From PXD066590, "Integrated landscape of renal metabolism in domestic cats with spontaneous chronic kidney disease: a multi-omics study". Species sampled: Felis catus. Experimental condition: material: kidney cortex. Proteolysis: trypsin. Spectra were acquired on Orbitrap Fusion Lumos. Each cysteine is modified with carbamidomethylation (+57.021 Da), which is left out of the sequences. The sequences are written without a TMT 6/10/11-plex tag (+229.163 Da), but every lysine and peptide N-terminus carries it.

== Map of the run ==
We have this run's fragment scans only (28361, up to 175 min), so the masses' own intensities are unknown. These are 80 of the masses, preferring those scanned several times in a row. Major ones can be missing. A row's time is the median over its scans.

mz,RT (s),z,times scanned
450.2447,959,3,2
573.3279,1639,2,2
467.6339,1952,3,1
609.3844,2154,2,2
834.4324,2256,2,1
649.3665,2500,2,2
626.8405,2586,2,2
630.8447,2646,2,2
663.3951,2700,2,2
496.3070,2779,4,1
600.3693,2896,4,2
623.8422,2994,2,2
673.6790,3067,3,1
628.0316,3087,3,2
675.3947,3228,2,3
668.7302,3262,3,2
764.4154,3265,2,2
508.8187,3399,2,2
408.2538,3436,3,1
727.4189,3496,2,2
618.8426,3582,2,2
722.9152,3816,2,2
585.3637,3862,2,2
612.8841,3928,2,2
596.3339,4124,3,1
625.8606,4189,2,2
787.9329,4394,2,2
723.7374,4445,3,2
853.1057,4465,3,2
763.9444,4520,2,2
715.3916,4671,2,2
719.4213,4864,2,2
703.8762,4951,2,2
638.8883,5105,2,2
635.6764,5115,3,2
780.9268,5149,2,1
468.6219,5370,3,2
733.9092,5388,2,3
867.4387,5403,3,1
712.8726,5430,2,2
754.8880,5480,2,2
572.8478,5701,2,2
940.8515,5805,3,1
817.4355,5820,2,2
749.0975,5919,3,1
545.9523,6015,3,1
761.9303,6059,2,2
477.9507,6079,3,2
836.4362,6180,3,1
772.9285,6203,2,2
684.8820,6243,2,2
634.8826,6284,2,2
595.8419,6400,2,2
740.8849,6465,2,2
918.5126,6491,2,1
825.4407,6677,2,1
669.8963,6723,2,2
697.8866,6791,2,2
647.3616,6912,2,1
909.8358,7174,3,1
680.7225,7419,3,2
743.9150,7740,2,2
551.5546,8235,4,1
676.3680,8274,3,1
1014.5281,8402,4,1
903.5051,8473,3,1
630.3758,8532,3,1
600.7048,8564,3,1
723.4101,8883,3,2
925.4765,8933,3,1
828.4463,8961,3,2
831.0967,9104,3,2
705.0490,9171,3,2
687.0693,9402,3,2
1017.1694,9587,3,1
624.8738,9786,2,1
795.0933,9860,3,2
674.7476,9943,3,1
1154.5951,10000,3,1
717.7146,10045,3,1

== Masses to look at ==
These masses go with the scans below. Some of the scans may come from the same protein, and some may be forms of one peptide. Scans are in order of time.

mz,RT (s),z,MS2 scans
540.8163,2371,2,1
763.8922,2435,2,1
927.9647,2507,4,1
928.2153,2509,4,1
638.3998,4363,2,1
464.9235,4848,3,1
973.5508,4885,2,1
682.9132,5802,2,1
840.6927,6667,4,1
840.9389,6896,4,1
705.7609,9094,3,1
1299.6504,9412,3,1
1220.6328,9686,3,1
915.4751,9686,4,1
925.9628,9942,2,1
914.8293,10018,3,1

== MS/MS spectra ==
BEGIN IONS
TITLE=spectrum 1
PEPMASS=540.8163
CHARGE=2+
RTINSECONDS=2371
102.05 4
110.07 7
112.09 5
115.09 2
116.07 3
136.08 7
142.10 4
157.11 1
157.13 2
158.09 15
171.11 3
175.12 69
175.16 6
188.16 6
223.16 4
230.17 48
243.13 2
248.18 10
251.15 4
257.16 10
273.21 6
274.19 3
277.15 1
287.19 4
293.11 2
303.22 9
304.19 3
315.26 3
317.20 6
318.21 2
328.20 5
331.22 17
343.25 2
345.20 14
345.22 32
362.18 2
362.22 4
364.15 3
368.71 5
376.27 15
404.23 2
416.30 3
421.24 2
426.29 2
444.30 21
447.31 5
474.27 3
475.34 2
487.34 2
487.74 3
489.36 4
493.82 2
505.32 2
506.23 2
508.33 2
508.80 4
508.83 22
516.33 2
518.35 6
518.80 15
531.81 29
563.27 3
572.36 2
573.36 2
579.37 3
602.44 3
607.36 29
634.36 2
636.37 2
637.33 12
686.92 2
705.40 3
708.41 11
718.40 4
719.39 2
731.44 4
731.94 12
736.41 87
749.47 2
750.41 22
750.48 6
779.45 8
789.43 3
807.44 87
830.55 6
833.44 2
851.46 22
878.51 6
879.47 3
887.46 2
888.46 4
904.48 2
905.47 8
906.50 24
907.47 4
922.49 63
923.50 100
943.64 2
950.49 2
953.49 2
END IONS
Putative IDs:
* TLYEAVR [almost certain, 99%]
Source protein: Ribosomal protein (RPL10A, A0ABI8AAZ4)
Assigned peaks: 736.41 -> b_4; 807.44 -> b_5; 175.12 -> y_1; 230.17 -> tag ion; 345.22 -> y_3; 531.81 -> precursor-18^2+; 607.36 -> b_3; 750.41 -> y_6; 444.30 -> b_2; 331.22 -> b_1; 158.09 -> y_1-17; 637.33 -> y_5; 708.41 -> a_4; 257.16 -> y_2-17; 303.22 -> a_1; 779.45 -> a_5; 136.08 -> Imm-Y; 112.09 -> Imm-R-17; 328.20 -> y_3-17; 102.05 -> Imm-E; 718.40 -> b_4-18; 579.37 -> a_3; 789.43 -> b_5-18; 474.27 -> y_4; 274.19 -> y_2; 171.11 -> int. AV; 416.30 -> a_2; 364.15 -> int. YEA; 426.29 -> b_2-18; 293.11 -> int. YE; 157.11 -> y_1-18; 277.15 -> int. LY

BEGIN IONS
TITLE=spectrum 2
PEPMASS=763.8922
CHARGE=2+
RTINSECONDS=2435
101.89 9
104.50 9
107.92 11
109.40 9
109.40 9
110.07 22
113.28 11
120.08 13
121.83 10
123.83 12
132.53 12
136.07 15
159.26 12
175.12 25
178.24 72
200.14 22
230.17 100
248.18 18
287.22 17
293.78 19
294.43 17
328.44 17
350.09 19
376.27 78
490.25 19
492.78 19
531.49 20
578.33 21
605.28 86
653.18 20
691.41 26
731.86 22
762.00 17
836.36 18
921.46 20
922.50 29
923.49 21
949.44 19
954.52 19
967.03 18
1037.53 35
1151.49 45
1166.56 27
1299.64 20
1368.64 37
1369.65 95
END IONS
Putative IDs: no confident match

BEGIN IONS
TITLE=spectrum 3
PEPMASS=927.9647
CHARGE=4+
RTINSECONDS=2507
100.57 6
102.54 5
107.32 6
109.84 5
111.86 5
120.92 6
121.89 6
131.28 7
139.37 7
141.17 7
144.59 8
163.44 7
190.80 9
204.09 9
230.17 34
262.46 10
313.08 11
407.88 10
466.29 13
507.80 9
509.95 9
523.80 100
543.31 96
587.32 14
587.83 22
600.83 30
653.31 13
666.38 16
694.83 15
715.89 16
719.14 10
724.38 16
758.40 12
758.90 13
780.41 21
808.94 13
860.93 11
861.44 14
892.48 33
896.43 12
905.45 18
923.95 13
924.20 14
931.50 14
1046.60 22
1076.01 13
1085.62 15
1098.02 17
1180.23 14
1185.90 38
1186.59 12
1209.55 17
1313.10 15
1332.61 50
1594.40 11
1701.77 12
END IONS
Putative IDs:
* CIAKN[Deamidated]GAGQAECSCQVTVDDAPARENAK [highly likely, 90%]
Source protein: Myosin light chain kinase, smooth muscle (MYLK, A0ABI7XTJ0)
Assigned peaks: 523.80 -> b_5^2+; 543.31 -> y_8^2+; 230.17 -> tag ion; 600.83 -> y_9^2+; 1046.60 -> b_5; 587.83 -> b_7^2+; 780.41 -> b_11^2+; 715.89 -> b_10^2+; 1085.62 -> y_8; 466.29 -> b_4^2+; 758.90 -> y_12^2+ 13C; 758.40 -> y_12^2+; 507.80 -> y_7^2+

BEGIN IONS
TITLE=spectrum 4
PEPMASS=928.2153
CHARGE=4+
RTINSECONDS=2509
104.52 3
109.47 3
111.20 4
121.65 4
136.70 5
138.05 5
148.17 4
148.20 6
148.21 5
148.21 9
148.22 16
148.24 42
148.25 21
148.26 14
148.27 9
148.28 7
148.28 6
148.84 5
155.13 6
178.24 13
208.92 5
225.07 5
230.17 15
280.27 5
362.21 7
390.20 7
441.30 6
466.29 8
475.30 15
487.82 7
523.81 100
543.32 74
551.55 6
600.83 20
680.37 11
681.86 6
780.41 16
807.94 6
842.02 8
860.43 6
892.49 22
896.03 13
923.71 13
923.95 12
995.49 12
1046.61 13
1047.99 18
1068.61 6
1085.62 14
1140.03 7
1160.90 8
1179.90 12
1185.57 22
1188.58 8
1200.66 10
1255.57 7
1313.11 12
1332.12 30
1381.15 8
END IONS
Putative IDs:
* CIAKN[Deamidated]GAGQAECSCQVTVDDAPARENAK with an M+1 precursor [more likely than not, 75%]
* another sequence or form [less likely, 25%]
Source protein: Myosin light chain kinase, smooth muscle (MYLK, A0ABI7XTJ0), if the peptide is right
Assigned peaks: 523.81 -> b_5^2+; 543.32 -> y_8^2+; 1332.12 -> y_23^2+; 600.83 -> y_9^2+; 1047.99 -> b_15^2+; 780.41 -> b_11^2+; 230.17 -> tag ion; 1085.62 -> y_8; 1046.61 -> b_5; 923.71 -> precursor-17^4+; 923.95 -> precursor-17^4+ 13C; 995.49 -> y_16^2+; 680.37 -> b_9^2+; 1200.66 -> y_9; 466.29 -> b_4^2+; 1188.58 -> b_18-18^2+; 362.21 -> a_1; 1140.03 -> y_18^2+; 390.20 -> b_1; 860.43 -> b_12^2+; 807.94 -> y_13^2+

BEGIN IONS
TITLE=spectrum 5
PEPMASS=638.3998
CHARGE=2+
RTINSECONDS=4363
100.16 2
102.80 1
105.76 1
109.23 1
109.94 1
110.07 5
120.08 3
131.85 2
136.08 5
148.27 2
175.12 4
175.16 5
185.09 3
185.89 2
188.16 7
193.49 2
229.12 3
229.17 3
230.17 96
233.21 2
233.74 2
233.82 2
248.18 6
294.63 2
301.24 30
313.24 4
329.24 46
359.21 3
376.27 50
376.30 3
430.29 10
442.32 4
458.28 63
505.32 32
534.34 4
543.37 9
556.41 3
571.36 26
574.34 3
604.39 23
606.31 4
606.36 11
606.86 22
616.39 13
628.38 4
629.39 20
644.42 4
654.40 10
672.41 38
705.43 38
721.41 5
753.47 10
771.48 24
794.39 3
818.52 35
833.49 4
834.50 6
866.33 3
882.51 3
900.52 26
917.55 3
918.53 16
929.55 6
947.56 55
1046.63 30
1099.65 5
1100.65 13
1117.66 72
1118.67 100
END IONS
Putative IDs:
* VEITVEK [highly likely, 90%]
* VELTVEK [less likely, 5%]
Source protein: Paralemmin-1 (PALM, A0ABI8A3Z7)
Assigned peaks under the best match: 230.17 -> tag ion; 458.28 -> b_2; 947.56 -> y_6; 376.27 -> y_1; 329.24 -> b_1; 705.43 -> y_4; 672.41 -> b_4; 818.52 -> y_5; 505.32 -> y_2; 301.24 -> a_1; 571.36 -> b_3; 900.52 -> b_6; 771.48 -> b_5; 604.39 -> y_3; 629.39 -> precursor-18^2+; 654.40 -> b_4-18; 753.47 -> b_5-18; 430.29 -> a_2; 543.37 -> a_3; 929.55 -> y_6-18; 644.42 -> a_4; 882.51 -> b_6-18; 229.12 -> int. VE

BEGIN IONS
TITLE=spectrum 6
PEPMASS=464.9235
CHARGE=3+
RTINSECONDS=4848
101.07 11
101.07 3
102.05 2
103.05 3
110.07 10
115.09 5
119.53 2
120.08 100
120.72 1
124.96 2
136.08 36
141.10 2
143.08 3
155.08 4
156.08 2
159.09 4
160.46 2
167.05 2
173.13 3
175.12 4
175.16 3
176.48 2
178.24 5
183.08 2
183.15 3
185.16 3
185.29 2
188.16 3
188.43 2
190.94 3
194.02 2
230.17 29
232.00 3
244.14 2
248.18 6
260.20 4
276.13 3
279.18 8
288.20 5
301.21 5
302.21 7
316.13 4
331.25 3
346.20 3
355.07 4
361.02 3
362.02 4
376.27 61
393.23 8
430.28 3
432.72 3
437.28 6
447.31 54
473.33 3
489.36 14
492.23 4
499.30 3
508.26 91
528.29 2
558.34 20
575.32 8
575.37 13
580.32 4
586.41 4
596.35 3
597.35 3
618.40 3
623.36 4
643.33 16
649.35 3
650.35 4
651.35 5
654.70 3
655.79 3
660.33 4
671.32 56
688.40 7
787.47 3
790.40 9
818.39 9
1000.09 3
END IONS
Putative IDs:
* YDYFQAK [almost certain, 99%]
Source protein: PDZ domain-containing protein (PDZK1, A0ABI7ZKX1)
Assigned peaks: 120.08 -> Imm-F; 508.26 -> b_2; 376.27 -> y_1; 671.32 -> b_3; 447.31 -> y_2; 136.08 -> Imm-Y; 230.17 -> tag ion; 558.34 -> y_3-17; 643.33 -> a_3; 575.37 -> y_3; 101.07 -> Imm-Q; 818.39 -> b_4; 790.40 -> a_4; 393.23 -> b_1; 430.28 -> y_2-17; 276.13 -> int. FQ

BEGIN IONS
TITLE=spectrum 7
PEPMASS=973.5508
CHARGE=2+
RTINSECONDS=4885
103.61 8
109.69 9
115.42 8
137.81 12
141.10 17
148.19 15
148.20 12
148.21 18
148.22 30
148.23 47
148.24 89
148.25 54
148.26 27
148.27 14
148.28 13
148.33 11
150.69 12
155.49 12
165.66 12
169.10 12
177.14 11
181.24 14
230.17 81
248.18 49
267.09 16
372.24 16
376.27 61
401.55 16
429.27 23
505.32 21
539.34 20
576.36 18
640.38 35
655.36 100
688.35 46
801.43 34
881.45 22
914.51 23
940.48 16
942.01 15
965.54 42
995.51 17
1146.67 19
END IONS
Putative IDs:
* SNQELLQSQLAEK [almost certain, 99%]
Source protein: General vesicular transport factor p115 (USO1, A0ABI7X9N0)
Assigned peaks: 230.17 -> tag ion; 376.27 -> y_1; 688.35 -> b_4; 801.43 -> b_5; 914.51 -> b_6; 505.32 -> y_2; 576.36 -> y_3

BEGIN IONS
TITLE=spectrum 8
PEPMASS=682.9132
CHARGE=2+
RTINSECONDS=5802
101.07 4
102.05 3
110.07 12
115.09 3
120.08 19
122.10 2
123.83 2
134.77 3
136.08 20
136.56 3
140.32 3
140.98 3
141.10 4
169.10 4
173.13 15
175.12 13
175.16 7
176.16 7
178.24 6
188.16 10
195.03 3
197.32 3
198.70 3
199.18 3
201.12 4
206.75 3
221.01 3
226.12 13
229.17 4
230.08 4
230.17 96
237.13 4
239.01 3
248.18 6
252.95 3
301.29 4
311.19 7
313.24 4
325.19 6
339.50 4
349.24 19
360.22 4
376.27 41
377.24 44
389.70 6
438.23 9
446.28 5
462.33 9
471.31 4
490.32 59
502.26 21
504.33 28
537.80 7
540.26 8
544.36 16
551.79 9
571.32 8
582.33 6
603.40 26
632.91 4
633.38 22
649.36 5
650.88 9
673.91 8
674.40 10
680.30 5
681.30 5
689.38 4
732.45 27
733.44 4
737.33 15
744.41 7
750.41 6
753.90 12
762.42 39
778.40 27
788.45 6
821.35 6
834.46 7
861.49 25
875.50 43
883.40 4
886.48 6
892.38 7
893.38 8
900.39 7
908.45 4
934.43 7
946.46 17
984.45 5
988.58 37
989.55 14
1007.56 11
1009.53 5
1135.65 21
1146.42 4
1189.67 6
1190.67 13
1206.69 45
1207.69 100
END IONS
Putative IDs:
* FLIEEQK [almost certain, 99%]
Source protein: Large ribosomal subunit protein eL34 (RPL34, A0ABI7XZ49)
Assigned peaks: 230.17 -> tag ion; 490.32 -> b_2; 377.24 -> b_1; 875.50 -> y_5; 376.27 -> y_1; 762.42 -> y_4; 988.58 -> y_6; 504.33 -> y_2; 732.45 -> b_4; 603.40 -> b_3; 861.49 -> b_5; 633.38 -> y_3; 349.24 -> a_1; 120.08 -> Imm-F; 989.55 -> b_6; 674.40 -> precursor-17^2+; 462.33 -> a_2; 673.91 -> precursor-18^2+; 744.41 -> y_4-18; 101.07 -> Imm-Q; 733.44 -> b_4 13C; 102.05 -> Imm-E

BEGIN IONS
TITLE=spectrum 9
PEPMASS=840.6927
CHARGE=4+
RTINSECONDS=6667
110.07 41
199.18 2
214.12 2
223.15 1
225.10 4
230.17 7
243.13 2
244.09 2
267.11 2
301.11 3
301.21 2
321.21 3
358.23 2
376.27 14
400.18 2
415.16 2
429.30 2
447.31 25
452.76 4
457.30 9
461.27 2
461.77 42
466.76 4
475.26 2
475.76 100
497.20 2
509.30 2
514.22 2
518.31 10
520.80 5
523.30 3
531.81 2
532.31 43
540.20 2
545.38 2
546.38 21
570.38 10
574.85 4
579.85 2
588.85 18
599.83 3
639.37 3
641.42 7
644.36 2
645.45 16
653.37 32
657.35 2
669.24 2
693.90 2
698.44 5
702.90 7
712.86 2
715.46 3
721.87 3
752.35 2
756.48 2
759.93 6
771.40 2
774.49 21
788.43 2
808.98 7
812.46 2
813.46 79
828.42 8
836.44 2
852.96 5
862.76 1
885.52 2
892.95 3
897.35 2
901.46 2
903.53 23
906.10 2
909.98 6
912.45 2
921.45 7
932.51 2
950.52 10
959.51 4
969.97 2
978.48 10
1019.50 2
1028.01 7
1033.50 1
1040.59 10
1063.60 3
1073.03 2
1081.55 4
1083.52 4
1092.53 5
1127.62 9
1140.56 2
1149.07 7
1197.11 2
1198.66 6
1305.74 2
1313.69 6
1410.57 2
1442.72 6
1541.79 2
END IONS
Putative IDs:
* AGVLAGDHLIEVNGENVEDASHEEVVAK [almost certain, 99%]
Source protein: PDZ domain-containing protein (PDZK1, A0ABI7ZKX1)
Assigned peaks: 475.76 -> b_8^2+; 813.46 -> b_7; 532.31 -> b_9^2+; 110.07 -> Imm-H; 653.37 -> b_11^2+; 447.31 -> y_2; 903.53 -> y_6; 774.49 -> y_5; 546.38 -> y_3; 588.85 -> b_10^2+; 645.45 -> y_4; 376.27 -> y_1; 950.52 -> b_8; 570.38 -> b_4; 1040.59 -> y_7; 978.48 -> y_16^2+; 1127.62 -> y_8; 457.30 -> b_3; 828.42 -> y_13^2+; 230.17 -> tag ion; 921.45 -> y_15^2+; 1028.01 -> y_17^2+; 1149.07 -> y_19^2+; 702.90 -> b_12^2+; 641.42 -> b_5; 759.93 -> b_13^2+; 1313.69 -> y_10; 1198.66 -> y_9; 1442.72 -> y_11; 909.98 -> b_16^2+; 520.80 -> y_7^2+; 698.44 -> b_6; 852.96 -> b_15^2+; 1092.53 -> y_18^2+; 466.76 -> b_8-18^2+; 225.10 -> int. SH; 1081.55 -> b_19^2+; 1083.52 -> y_18-18^2+; 959.51 -> b_17^2+; 523.30 -> b_9-18^2+; 1063.60 -> b_9; 599.83 -> y_9^2+; 721.87 -> y_11^2+; 301.11 -> int. NGE; 892.95 -> y_14^2+; 358.23 -> b_2; 969.97 -> y_16-17^2+; 885.52 -> y_6-18; 301.21 -> b_1; 267.11 -> int. HE; 429.30 -> a_3; 1140.56 -> y_19-17^2+; 657.35 -> y_10^2+; 693.90 -> b_12-18^2+; 836.44 -> precursor-17^4+; 1019.50 -> y_17-17^2+; 244.09 -> int. EN; 712.86 -> y_11-18^2+; 771.40 -> y_12^2+; 788.43 -> b_14^2+; 415.16 -> int. NGEN; 400.18 -> int. EVNG; 912.45 -> y_15-18^2+; 1073.03 -> b_19-17^2+; 756.48 -> y_5-18; 901.46 -> b_16-17^2+; 932.51 -> b_8-18; 1197.11 -> y_20-17^2+; 243.13 -> int. IE; 1305.74 -> b_11; 1541.79 -> y_12; 214.12 -> int. VN; 579.85 -> b_10-18^2+; 644.36 -> b_11-18^2+; 862.76 -> b_23^3+

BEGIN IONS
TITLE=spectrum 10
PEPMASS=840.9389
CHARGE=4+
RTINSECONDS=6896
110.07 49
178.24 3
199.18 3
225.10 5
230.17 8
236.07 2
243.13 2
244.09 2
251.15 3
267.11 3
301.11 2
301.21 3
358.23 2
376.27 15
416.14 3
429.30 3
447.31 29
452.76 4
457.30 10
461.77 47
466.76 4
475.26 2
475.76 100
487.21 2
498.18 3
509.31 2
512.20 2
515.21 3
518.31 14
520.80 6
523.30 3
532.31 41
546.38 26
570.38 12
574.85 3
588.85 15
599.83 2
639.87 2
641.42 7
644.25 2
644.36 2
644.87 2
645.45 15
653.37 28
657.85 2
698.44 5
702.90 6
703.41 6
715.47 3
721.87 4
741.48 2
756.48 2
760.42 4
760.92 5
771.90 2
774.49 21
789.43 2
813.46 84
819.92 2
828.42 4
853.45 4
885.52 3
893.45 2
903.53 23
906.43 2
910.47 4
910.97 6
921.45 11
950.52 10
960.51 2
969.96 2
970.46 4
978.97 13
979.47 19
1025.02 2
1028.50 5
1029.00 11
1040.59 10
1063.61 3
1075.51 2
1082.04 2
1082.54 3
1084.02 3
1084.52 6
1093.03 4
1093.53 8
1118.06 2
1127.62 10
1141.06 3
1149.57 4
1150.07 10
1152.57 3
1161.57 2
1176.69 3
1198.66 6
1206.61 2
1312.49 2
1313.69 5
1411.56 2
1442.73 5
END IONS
Against scan 9, this peptide measures about 0.98 Da heavier. Recurring here: scan 9's y_8, y_9, y_9^2+, y_10, y_11, y_11^2+, y_13^2+ and y_15^2+. Moved by the same mass, divided by the ion's charge: scan 9's b_13^2+ to 760.42, b_15^2+ to 853.45, b_16^2+ to 910.47, b_19^2+ to 1082.04, y_16^2+ to 978.97.
Putative IDs:
* AGVLAGDHLIEVN[Deamidated]GENVEDASHEEVVAK [almost certain, 99%]
Source protein: PDZ domain-containing protein (PDZK1, A0ABI7ZKX1)
Assigned peaks: 475.76 -> b_8^2+; 813.46 -> b_7; 110.07 -> Imm-H; 532.31 -> b_9^2+; 447.31 -> y_2; 653.37 -> b_11^2+; 546.38 -> y_3; 903.53 -> y_6; 774.49 -> y_5; 979.47 -> y_16^2+ 13C; 588.85 -> b_10^2+; 376.27 -> y_1; 645.45 -> y_4; 978.97 -> y_16^2+; 570.38 -> b_4; 921.45 -> y_15^2+; 1029.00 -> y_17^2+ 13C; 1040.59 -> y_7; 1150.07 -> y_19^2+ 13C; 457.30 -> b_3; 950.52 -> b_8; 1127.62 -> y_8; 230.17 -> tag ion; 1093.53 -> y_18^2+ 13C; 641.42 -> b_5; 703.41 -> b_12^2+ 13C; 910.97 -> b_16^2+ 13C; 1198.66 -> y_9; 702.90 -> b_12^2+; 520.80 -> y_7^2+; 1084.52 -> y_18-17^2+; 698.44 -> b_6; 1313.69 -> y_10; 1442.73 -> y_11; 225.10 -> int. SH; 760.92 -> b_13^2+ 13C; 1028.50 -> y_17^2+; 760.42 -> b_13^2+; 1093.03 -> y_18^2+; 910.47 -> b_16^2+; 466.76 -> b_8-18^2+; 853.45 -> b_15^2+; 970.46 -> y_16-17^2+; 1149.57 -> y_19^2+; 828.42 -> y_13^2+; 721.87 -> y_11^2+; 1152.57 -> b_21-17^2+; 1082.54 -> b_19^2+ 13C; 1084.02 -> y_18-18^2+; 1141.06 -> y_19-17^2+; 267.11 -> int. HE; 523.30 -> b_9-18^2+; 416.14 -> int. N[Deamidated]GEN; 885.52 -> y_6-18; 1063.61 -> b_9; 429.30 -> a_3; 251.15 -> int. HL; 1176.69 -> b_10; 301.21 -> b_1; 358.23 -> b_2; 244.09 -> int. EN; 599.83 -> y_9^2+; 1082.04 -> b_19^2+; 243.13 -> int. IE; 756.48 -> y_5-18; 644.87 -> b_11-18^2+ 13C; 969.96 -> y_16-18^2+; 644.36 -> b_11-18^2+; 301.11 -> int. GEN

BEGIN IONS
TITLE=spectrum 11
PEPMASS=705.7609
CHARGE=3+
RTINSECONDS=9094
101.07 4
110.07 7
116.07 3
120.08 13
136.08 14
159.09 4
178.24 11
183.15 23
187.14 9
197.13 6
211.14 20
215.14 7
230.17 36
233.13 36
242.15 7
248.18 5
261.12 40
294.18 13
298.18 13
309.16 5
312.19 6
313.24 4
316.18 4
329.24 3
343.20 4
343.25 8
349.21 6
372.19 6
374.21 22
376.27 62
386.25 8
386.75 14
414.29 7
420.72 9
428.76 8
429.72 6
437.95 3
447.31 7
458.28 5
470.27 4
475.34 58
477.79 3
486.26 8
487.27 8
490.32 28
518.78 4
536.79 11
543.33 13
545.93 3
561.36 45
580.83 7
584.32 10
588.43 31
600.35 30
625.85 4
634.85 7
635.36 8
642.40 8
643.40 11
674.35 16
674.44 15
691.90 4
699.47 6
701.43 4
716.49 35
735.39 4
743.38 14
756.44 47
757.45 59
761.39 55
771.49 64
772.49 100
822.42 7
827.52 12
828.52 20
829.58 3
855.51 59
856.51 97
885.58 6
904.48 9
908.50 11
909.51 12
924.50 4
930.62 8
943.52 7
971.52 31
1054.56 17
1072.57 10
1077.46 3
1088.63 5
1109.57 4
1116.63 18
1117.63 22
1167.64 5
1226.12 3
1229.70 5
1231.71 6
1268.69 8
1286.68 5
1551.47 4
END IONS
Putative IDs:
* VESESPLTLTIQLVK [almost certain, 99%]
Source protein: Mitochondrial ribosomal protein S27 (MRPS27, A0ABI7Y8N7)
Assigned peaks: 376.27 -> y_1; 475.34 -> y_2; 761.39 -> b_5; 230.17 -> tag ion; 716.49 -> y_4; 971.52 -> b_7; 588.43 -> y_3; 1054.56 -> b_8-18; 674.35 -> b_4; 743.38 -> b_5-18; 298.18 -> int. SPL; 294.18 -> int. PLT-18; 1072.57 -> b_8; 1268.69 -> b_10-18; 930.62 -> y_6; 943.52 -> a_7; 312.19 -> int. PLT; 458.28 -> b_2; 1167.64 -> b_9-18; 343.20 -> int. TIQ; 101.07 -> Imm-Q; 316.18 -> int. TLT; 329.24 -> b_1
Likely interfering peptide: IAEVGGVPYLLPLANK [z=3] - 414.29 -> b_2; 490.32 -> y_2; 543.33 -> b_3; 561.36 -> y_3; 642.40 -> b_4; 674.44 -> y_4; 756.44 -> b_6; 771.49 -> y_5; 855.51 -> b_7

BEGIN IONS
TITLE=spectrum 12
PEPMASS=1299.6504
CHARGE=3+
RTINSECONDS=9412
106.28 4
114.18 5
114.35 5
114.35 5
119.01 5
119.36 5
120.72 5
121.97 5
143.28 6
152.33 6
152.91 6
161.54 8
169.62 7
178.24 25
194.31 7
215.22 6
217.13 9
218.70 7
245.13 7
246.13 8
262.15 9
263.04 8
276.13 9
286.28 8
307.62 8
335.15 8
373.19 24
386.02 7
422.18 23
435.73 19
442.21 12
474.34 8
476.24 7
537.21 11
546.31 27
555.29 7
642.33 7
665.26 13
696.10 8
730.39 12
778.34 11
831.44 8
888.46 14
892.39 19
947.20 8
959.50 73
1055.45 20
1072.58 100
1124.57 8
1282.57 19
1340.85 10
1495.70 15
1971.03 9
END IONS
Putative IDs:
* TTNPSTGALPFQSLSVADLGDVNVNLYNLQDSCR with an M+1 precursor [highly likely, 90%]
Source protein: Agmatinase (AGMAT, A0ABI7ZF12)
Assigned peaks: 1072.58 -> b_9; 959.50 -> b_8; 546.31 -> b_3; 373.19 -> int. PFQ; 422.18 -> y_3; 1055.45 -> y_8; 1282.57 -> y_10; 892.39 -> y_7; 1495.70 -> y_12; 888.46 -> b_7; 665.26 -> y_5; 730.39 -> b_5; 537.21 -> y_4; 778.34 -> y_6; 276.13 -> int. FQ; 217.13 -> int. PF-28; 335.15 -> y_2; 831.44 -> b_6; 245.13 -> int. PF

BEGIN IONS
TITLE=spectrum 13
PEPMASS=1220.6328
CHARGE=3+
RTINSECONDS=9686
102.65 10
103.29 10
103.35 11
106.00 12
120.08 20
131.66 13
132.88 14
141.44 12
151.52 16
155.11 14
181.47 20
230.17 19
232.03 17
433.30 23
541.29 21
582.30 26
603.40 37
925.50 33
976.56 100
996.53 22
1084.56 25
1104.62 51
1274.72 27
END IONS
Putative IDs:
* SAFGFSVASIGDINQDGFQDVAVGAPFEGLGK with an M+1 precursor [about even, 60%]
* another sequence or form [about even, 40%]
Source protein: Integrin subunit alpha 3 (ITGA3, A0ABI7Z194), if the peptide is right
Assigned peaks: 976.56 -> y_7; 1104.62 -> y_9; 603.40 -> y_4; 925.50 -> b_7; 1274.72 -> y_11; 433.30 -> y_2; 996.53 -> b_8; 120.08 -> Imm-F; 230.17 -> tag ion

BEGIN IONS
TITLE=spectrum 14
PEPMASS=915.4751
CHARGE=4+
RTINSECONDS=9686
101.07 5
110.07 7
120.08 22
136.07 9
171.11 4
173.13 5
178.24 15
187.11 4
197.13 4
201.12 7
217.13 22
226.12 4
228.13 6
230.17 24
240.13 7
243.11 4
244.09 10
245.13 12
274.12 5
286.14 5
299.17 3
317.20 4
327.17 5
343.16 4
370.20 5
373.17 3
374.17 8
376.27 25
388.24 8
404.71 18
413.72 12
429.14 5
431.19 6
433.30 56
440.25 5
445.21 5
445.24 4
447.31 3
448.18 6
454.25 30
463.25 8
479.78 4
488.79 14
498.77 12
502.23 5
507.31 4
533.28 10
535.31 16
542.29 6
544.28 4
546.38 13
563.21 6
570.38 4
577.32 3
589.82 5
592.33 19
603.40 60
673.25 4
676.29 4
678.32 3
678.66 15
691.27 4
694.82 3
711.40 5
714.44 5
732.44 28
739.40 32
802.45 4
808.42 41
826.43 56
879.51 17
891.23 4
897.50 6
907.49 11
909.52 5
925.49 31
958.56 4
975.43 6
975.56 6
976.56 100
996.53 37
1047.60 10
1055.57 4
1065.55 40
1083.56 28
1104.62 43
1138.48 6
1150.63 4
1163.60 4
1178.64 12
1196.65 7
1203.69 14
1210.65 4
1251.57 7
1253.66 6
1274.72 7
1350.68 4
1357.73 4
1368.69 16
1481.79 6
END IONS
Putative IDs:
* SAFGFSVASIGDINQDGFQDVAVGAPFEGLGK [almost certain, 99%]
Source protein: Integrin subunit alpha 3 (ITGA3, A0ABI7Z194)
Assigned peaks: 976.56 -> y_7; 603.40 -> y_4; 826.43 -> b_6; 433.30 -> y_2; 1104.62 -> y_9; 808.42 -> b_6-18; 1065.55 -> b_9-18; 996.53 -> b_8; 739.40 -> b_5; 925.49 -> b_7; 1083.56 -> b_9; 732.44 -> y_5; 376.27 -> y_1; 230.17 -> tag ion; 120.08 -> Imm-F; 217.13 -> int. PF-28; 592.33 -> b_4; 879.51 -> y_6; 535.31 -> b_3; 1368.69 -> b_12; 488.79 -> y_7^2+; 1203.69 -> y_10; 546.38 -> y_3; 245.13 -> int. PF; 1178.64 -> b_10-18; 907.49 -> b_7-18; 244.09 -> int. QD; 1047.60 -> y_8; 388.24 -> b_2; 374.17 -> int. PFE; 1274.72 -> y_11; 1196.65 -> b_10; 201.12 -> int. SI; 448.18 -> int. QDGF; 228.13 -> int. IN; 1481.79 -> b_13; 431.19 -> int. PFEG; 1253.66 -> b_11; 897.50 -> a_7; 711.40 -> a_5; 440.25 -> y_6^2+; 286.14 -> int. IGD; 714.44 -> y_5-18; 173.13 -> int. SI-28; 101.07 -> Imm-Q; 445.21 -> int. APFE; 243.11 -> int. NQ; 171.11 -> int. VA; 226.12 -> int. GAP; 479.78 -> y_7-18^2+; 187.11 -> int. SV; 507.31 -> a_3; 1055.57 -> a_9; 343.16 -> int. DIN; 1350.68 -> b_12-18; 317.20 -> b_1; 544.28 -> int. PFEGL; 373.17 -> int. SIGD; 299.17 -> int. AVGA

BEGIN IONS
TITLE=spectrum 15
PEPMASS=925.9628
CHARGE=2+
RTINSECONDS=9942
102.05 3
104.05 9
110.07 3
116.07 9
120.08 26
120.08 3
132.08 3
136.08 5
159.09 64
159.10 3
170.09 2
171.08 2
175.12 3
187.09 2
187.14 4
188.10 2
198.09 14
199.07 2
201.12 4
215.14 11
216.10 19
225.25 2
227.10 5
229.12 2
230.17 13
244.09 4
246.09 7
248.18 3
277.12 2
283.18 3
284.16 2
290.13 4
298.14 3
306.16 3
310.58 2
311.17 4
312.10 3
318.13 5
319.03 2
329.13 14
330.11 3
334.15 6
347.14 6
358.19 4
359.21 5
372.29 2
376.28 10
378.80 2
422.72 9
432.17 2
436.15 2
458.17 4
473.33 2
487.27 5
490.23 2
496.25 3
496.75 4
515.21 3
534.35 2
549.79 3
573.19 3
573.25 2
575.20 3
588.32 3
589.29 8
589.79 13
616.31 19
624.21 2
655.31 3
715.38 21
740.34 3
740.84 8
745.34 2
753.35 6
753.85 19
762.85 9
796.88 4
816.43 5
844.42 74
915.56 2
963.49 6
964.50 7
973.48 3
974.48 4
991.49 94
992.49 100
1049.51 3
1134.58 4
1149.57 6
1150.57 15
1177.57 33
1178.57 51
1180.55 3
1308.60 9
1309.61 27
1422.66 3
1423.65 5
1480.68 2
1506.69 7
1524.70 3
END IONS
Putative IDs:
* EQEVEFWMNTIVP [almost certain, 99%]
Source protein: Carboxylesterase 5A (CES5A, Q8I034)
Assigned peaks: 992.49 -> b_6 13C; 991.49 -> b_6; 844.42 -> b_5; 159.09 -> Imm-W; 1177.57 -> b_7; 120.08 -> Imm-F; 715.38 -> b_4; 216.10 -> int. NT; 616.31 -> b_3; 329.13 -> int. MNT-18; 198.09 -> int. NT-18; 230.17 -> tag ion; 215.14 -> y_2; 1308.60 -> b_8; 104.05 -> Imm-M; 116.07 -> y_1; 246.09 -> int. MN; 347.14 -> int. MNT; 334.15 -> int. FW; 1149.57 -> a_7; 963.49 -> a_6; 359.21 -> b_1; 487.27 -> b_2; 816.43 -> a_5; 318.13 -> int. WM; 290.13 -> int. WM-28; 201.12 -> int. EV-28; 974.48 -> b_6-18 13C; 973.48 -> b_6-18; 588.32 -> a_3; 102.05 -> Imm-E; 306.16 -> int. FW-28; 1422.66 -> b_9; 229.12 -> int. EV; 188.10 -> int. NT-28; 277.12 -> int. EF; 432.17 -> int. WMN

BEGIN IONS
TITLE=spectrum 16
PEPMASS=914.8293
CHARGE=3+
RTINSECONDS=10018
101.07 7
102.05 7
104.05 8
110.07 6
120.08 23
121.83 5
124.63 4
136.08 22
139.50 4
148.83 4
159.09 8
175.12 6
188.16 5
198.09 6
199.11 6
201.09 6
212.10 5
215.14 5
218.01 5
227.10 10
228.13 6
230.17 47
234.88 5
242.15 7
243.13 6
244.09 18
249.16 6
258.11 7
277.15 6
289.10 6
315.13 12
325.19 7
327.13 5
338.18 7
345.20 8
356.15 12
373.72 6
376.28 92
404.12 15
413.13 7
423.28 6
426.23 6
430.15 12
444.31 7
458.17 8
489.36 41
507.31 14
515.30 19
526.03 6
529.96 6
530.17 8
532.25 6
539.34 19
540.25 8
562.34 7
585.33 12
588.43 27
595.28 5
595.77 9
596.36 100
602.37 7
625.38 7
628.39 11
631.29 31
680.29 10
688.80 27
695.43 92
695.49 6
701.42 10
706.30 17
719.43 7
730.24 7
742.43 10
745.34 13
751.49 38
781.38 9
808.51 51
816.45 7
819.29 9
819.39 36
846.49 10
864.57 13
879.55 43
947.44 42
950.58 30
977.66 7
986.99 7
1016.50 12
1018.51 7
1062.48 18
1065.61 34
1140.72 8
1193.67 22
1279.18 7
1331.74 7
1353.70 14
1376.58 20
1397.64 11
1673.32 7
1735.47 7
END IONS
Putative IDs:
* DCSNLQDQADILYLLYVIK [almost certain, 99%]
Source protein: Phosphorylase b kinase regulatory subunit (PHKA2, A0ABI7VY37)
Assigned peaks: 376.28 -> y_1; 230.17 -> tag ion; 947.44 -> b_6; 489.36 -> y_2; 751.49 -> y_4; 819.39 -> b_5; 588.43 -> y_3; 136.08 -> Imm-Y; 1376.58 -> b_10; 1062.48 -> b_7; 706.30 -> b_4; 864.57 -> y_5; 430.15 -> int. DQAD; 315.13 -> int. DQA; 1140.72 -> y_7; 345.20 -> b_1; 101.07 -> Imm-Q; 977.66 -> y_6

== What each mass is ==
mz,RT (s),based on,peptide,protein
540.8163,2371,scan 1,TLYEAVR,RPL10A
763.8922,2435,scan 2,unassigned,-
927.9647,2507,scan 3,CIAKN[Deamidated]GAGQAECSCQVTVDDAPARENAK,MYLK
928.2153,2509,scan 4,CIAKN[Deamidated]GAGQAECSCQVTVDDAPARENAK with an M+1 precursor (uncertain),"MYLK, if the peptide is right"
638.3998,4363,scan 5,VEITVEK,PALM
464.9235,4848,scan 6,YDYFQAK,PDZK1
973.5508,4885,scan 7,SNQELLQSQLAEK,USO1
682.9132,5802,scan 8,FLIEEQK,RPL34
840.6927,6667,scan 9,AGVLAGDHLIEVNGENVEDASHEEVVAK,PDZK1
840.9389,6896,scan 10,AGVLAGDHLIEVN[Deamidated]GENVEDASHEEVVAK,PDZK1
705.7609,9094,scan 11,VESESPLTLTIQLVK,MRPS27
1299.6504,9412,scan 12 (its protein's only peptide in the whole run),TTNPSTGALPFQSLSVADLGDVNVNLYNLQDSCR with an M+1 precursor,AGMAT (rests on one peptide)
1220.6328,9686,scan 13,SAFGFSVASIGDINQDGFQDVAVGAPFEGLGK with an M+1 precursor (uncertain),"ITGA3, if the peptide is right"
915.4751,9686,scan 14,SAFGFSVASIGDINQDGFQDVAVGAPFEGLGK,ITGA3
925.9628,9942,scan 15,EQEVEFWMNTIVP,CES5A
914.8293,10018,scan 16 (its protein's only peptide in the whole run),DCSNLQDQADILYLLYVIK,PHKA2 (rests on one peptide)

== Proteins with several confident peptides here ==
- Scans 6, 9 and 10: 2 peptides of PDZ domain-containing protein (PDZK1, A0ABI7ZKX1). These scans cover residues 247-274 and 533-539 of its 592 residues.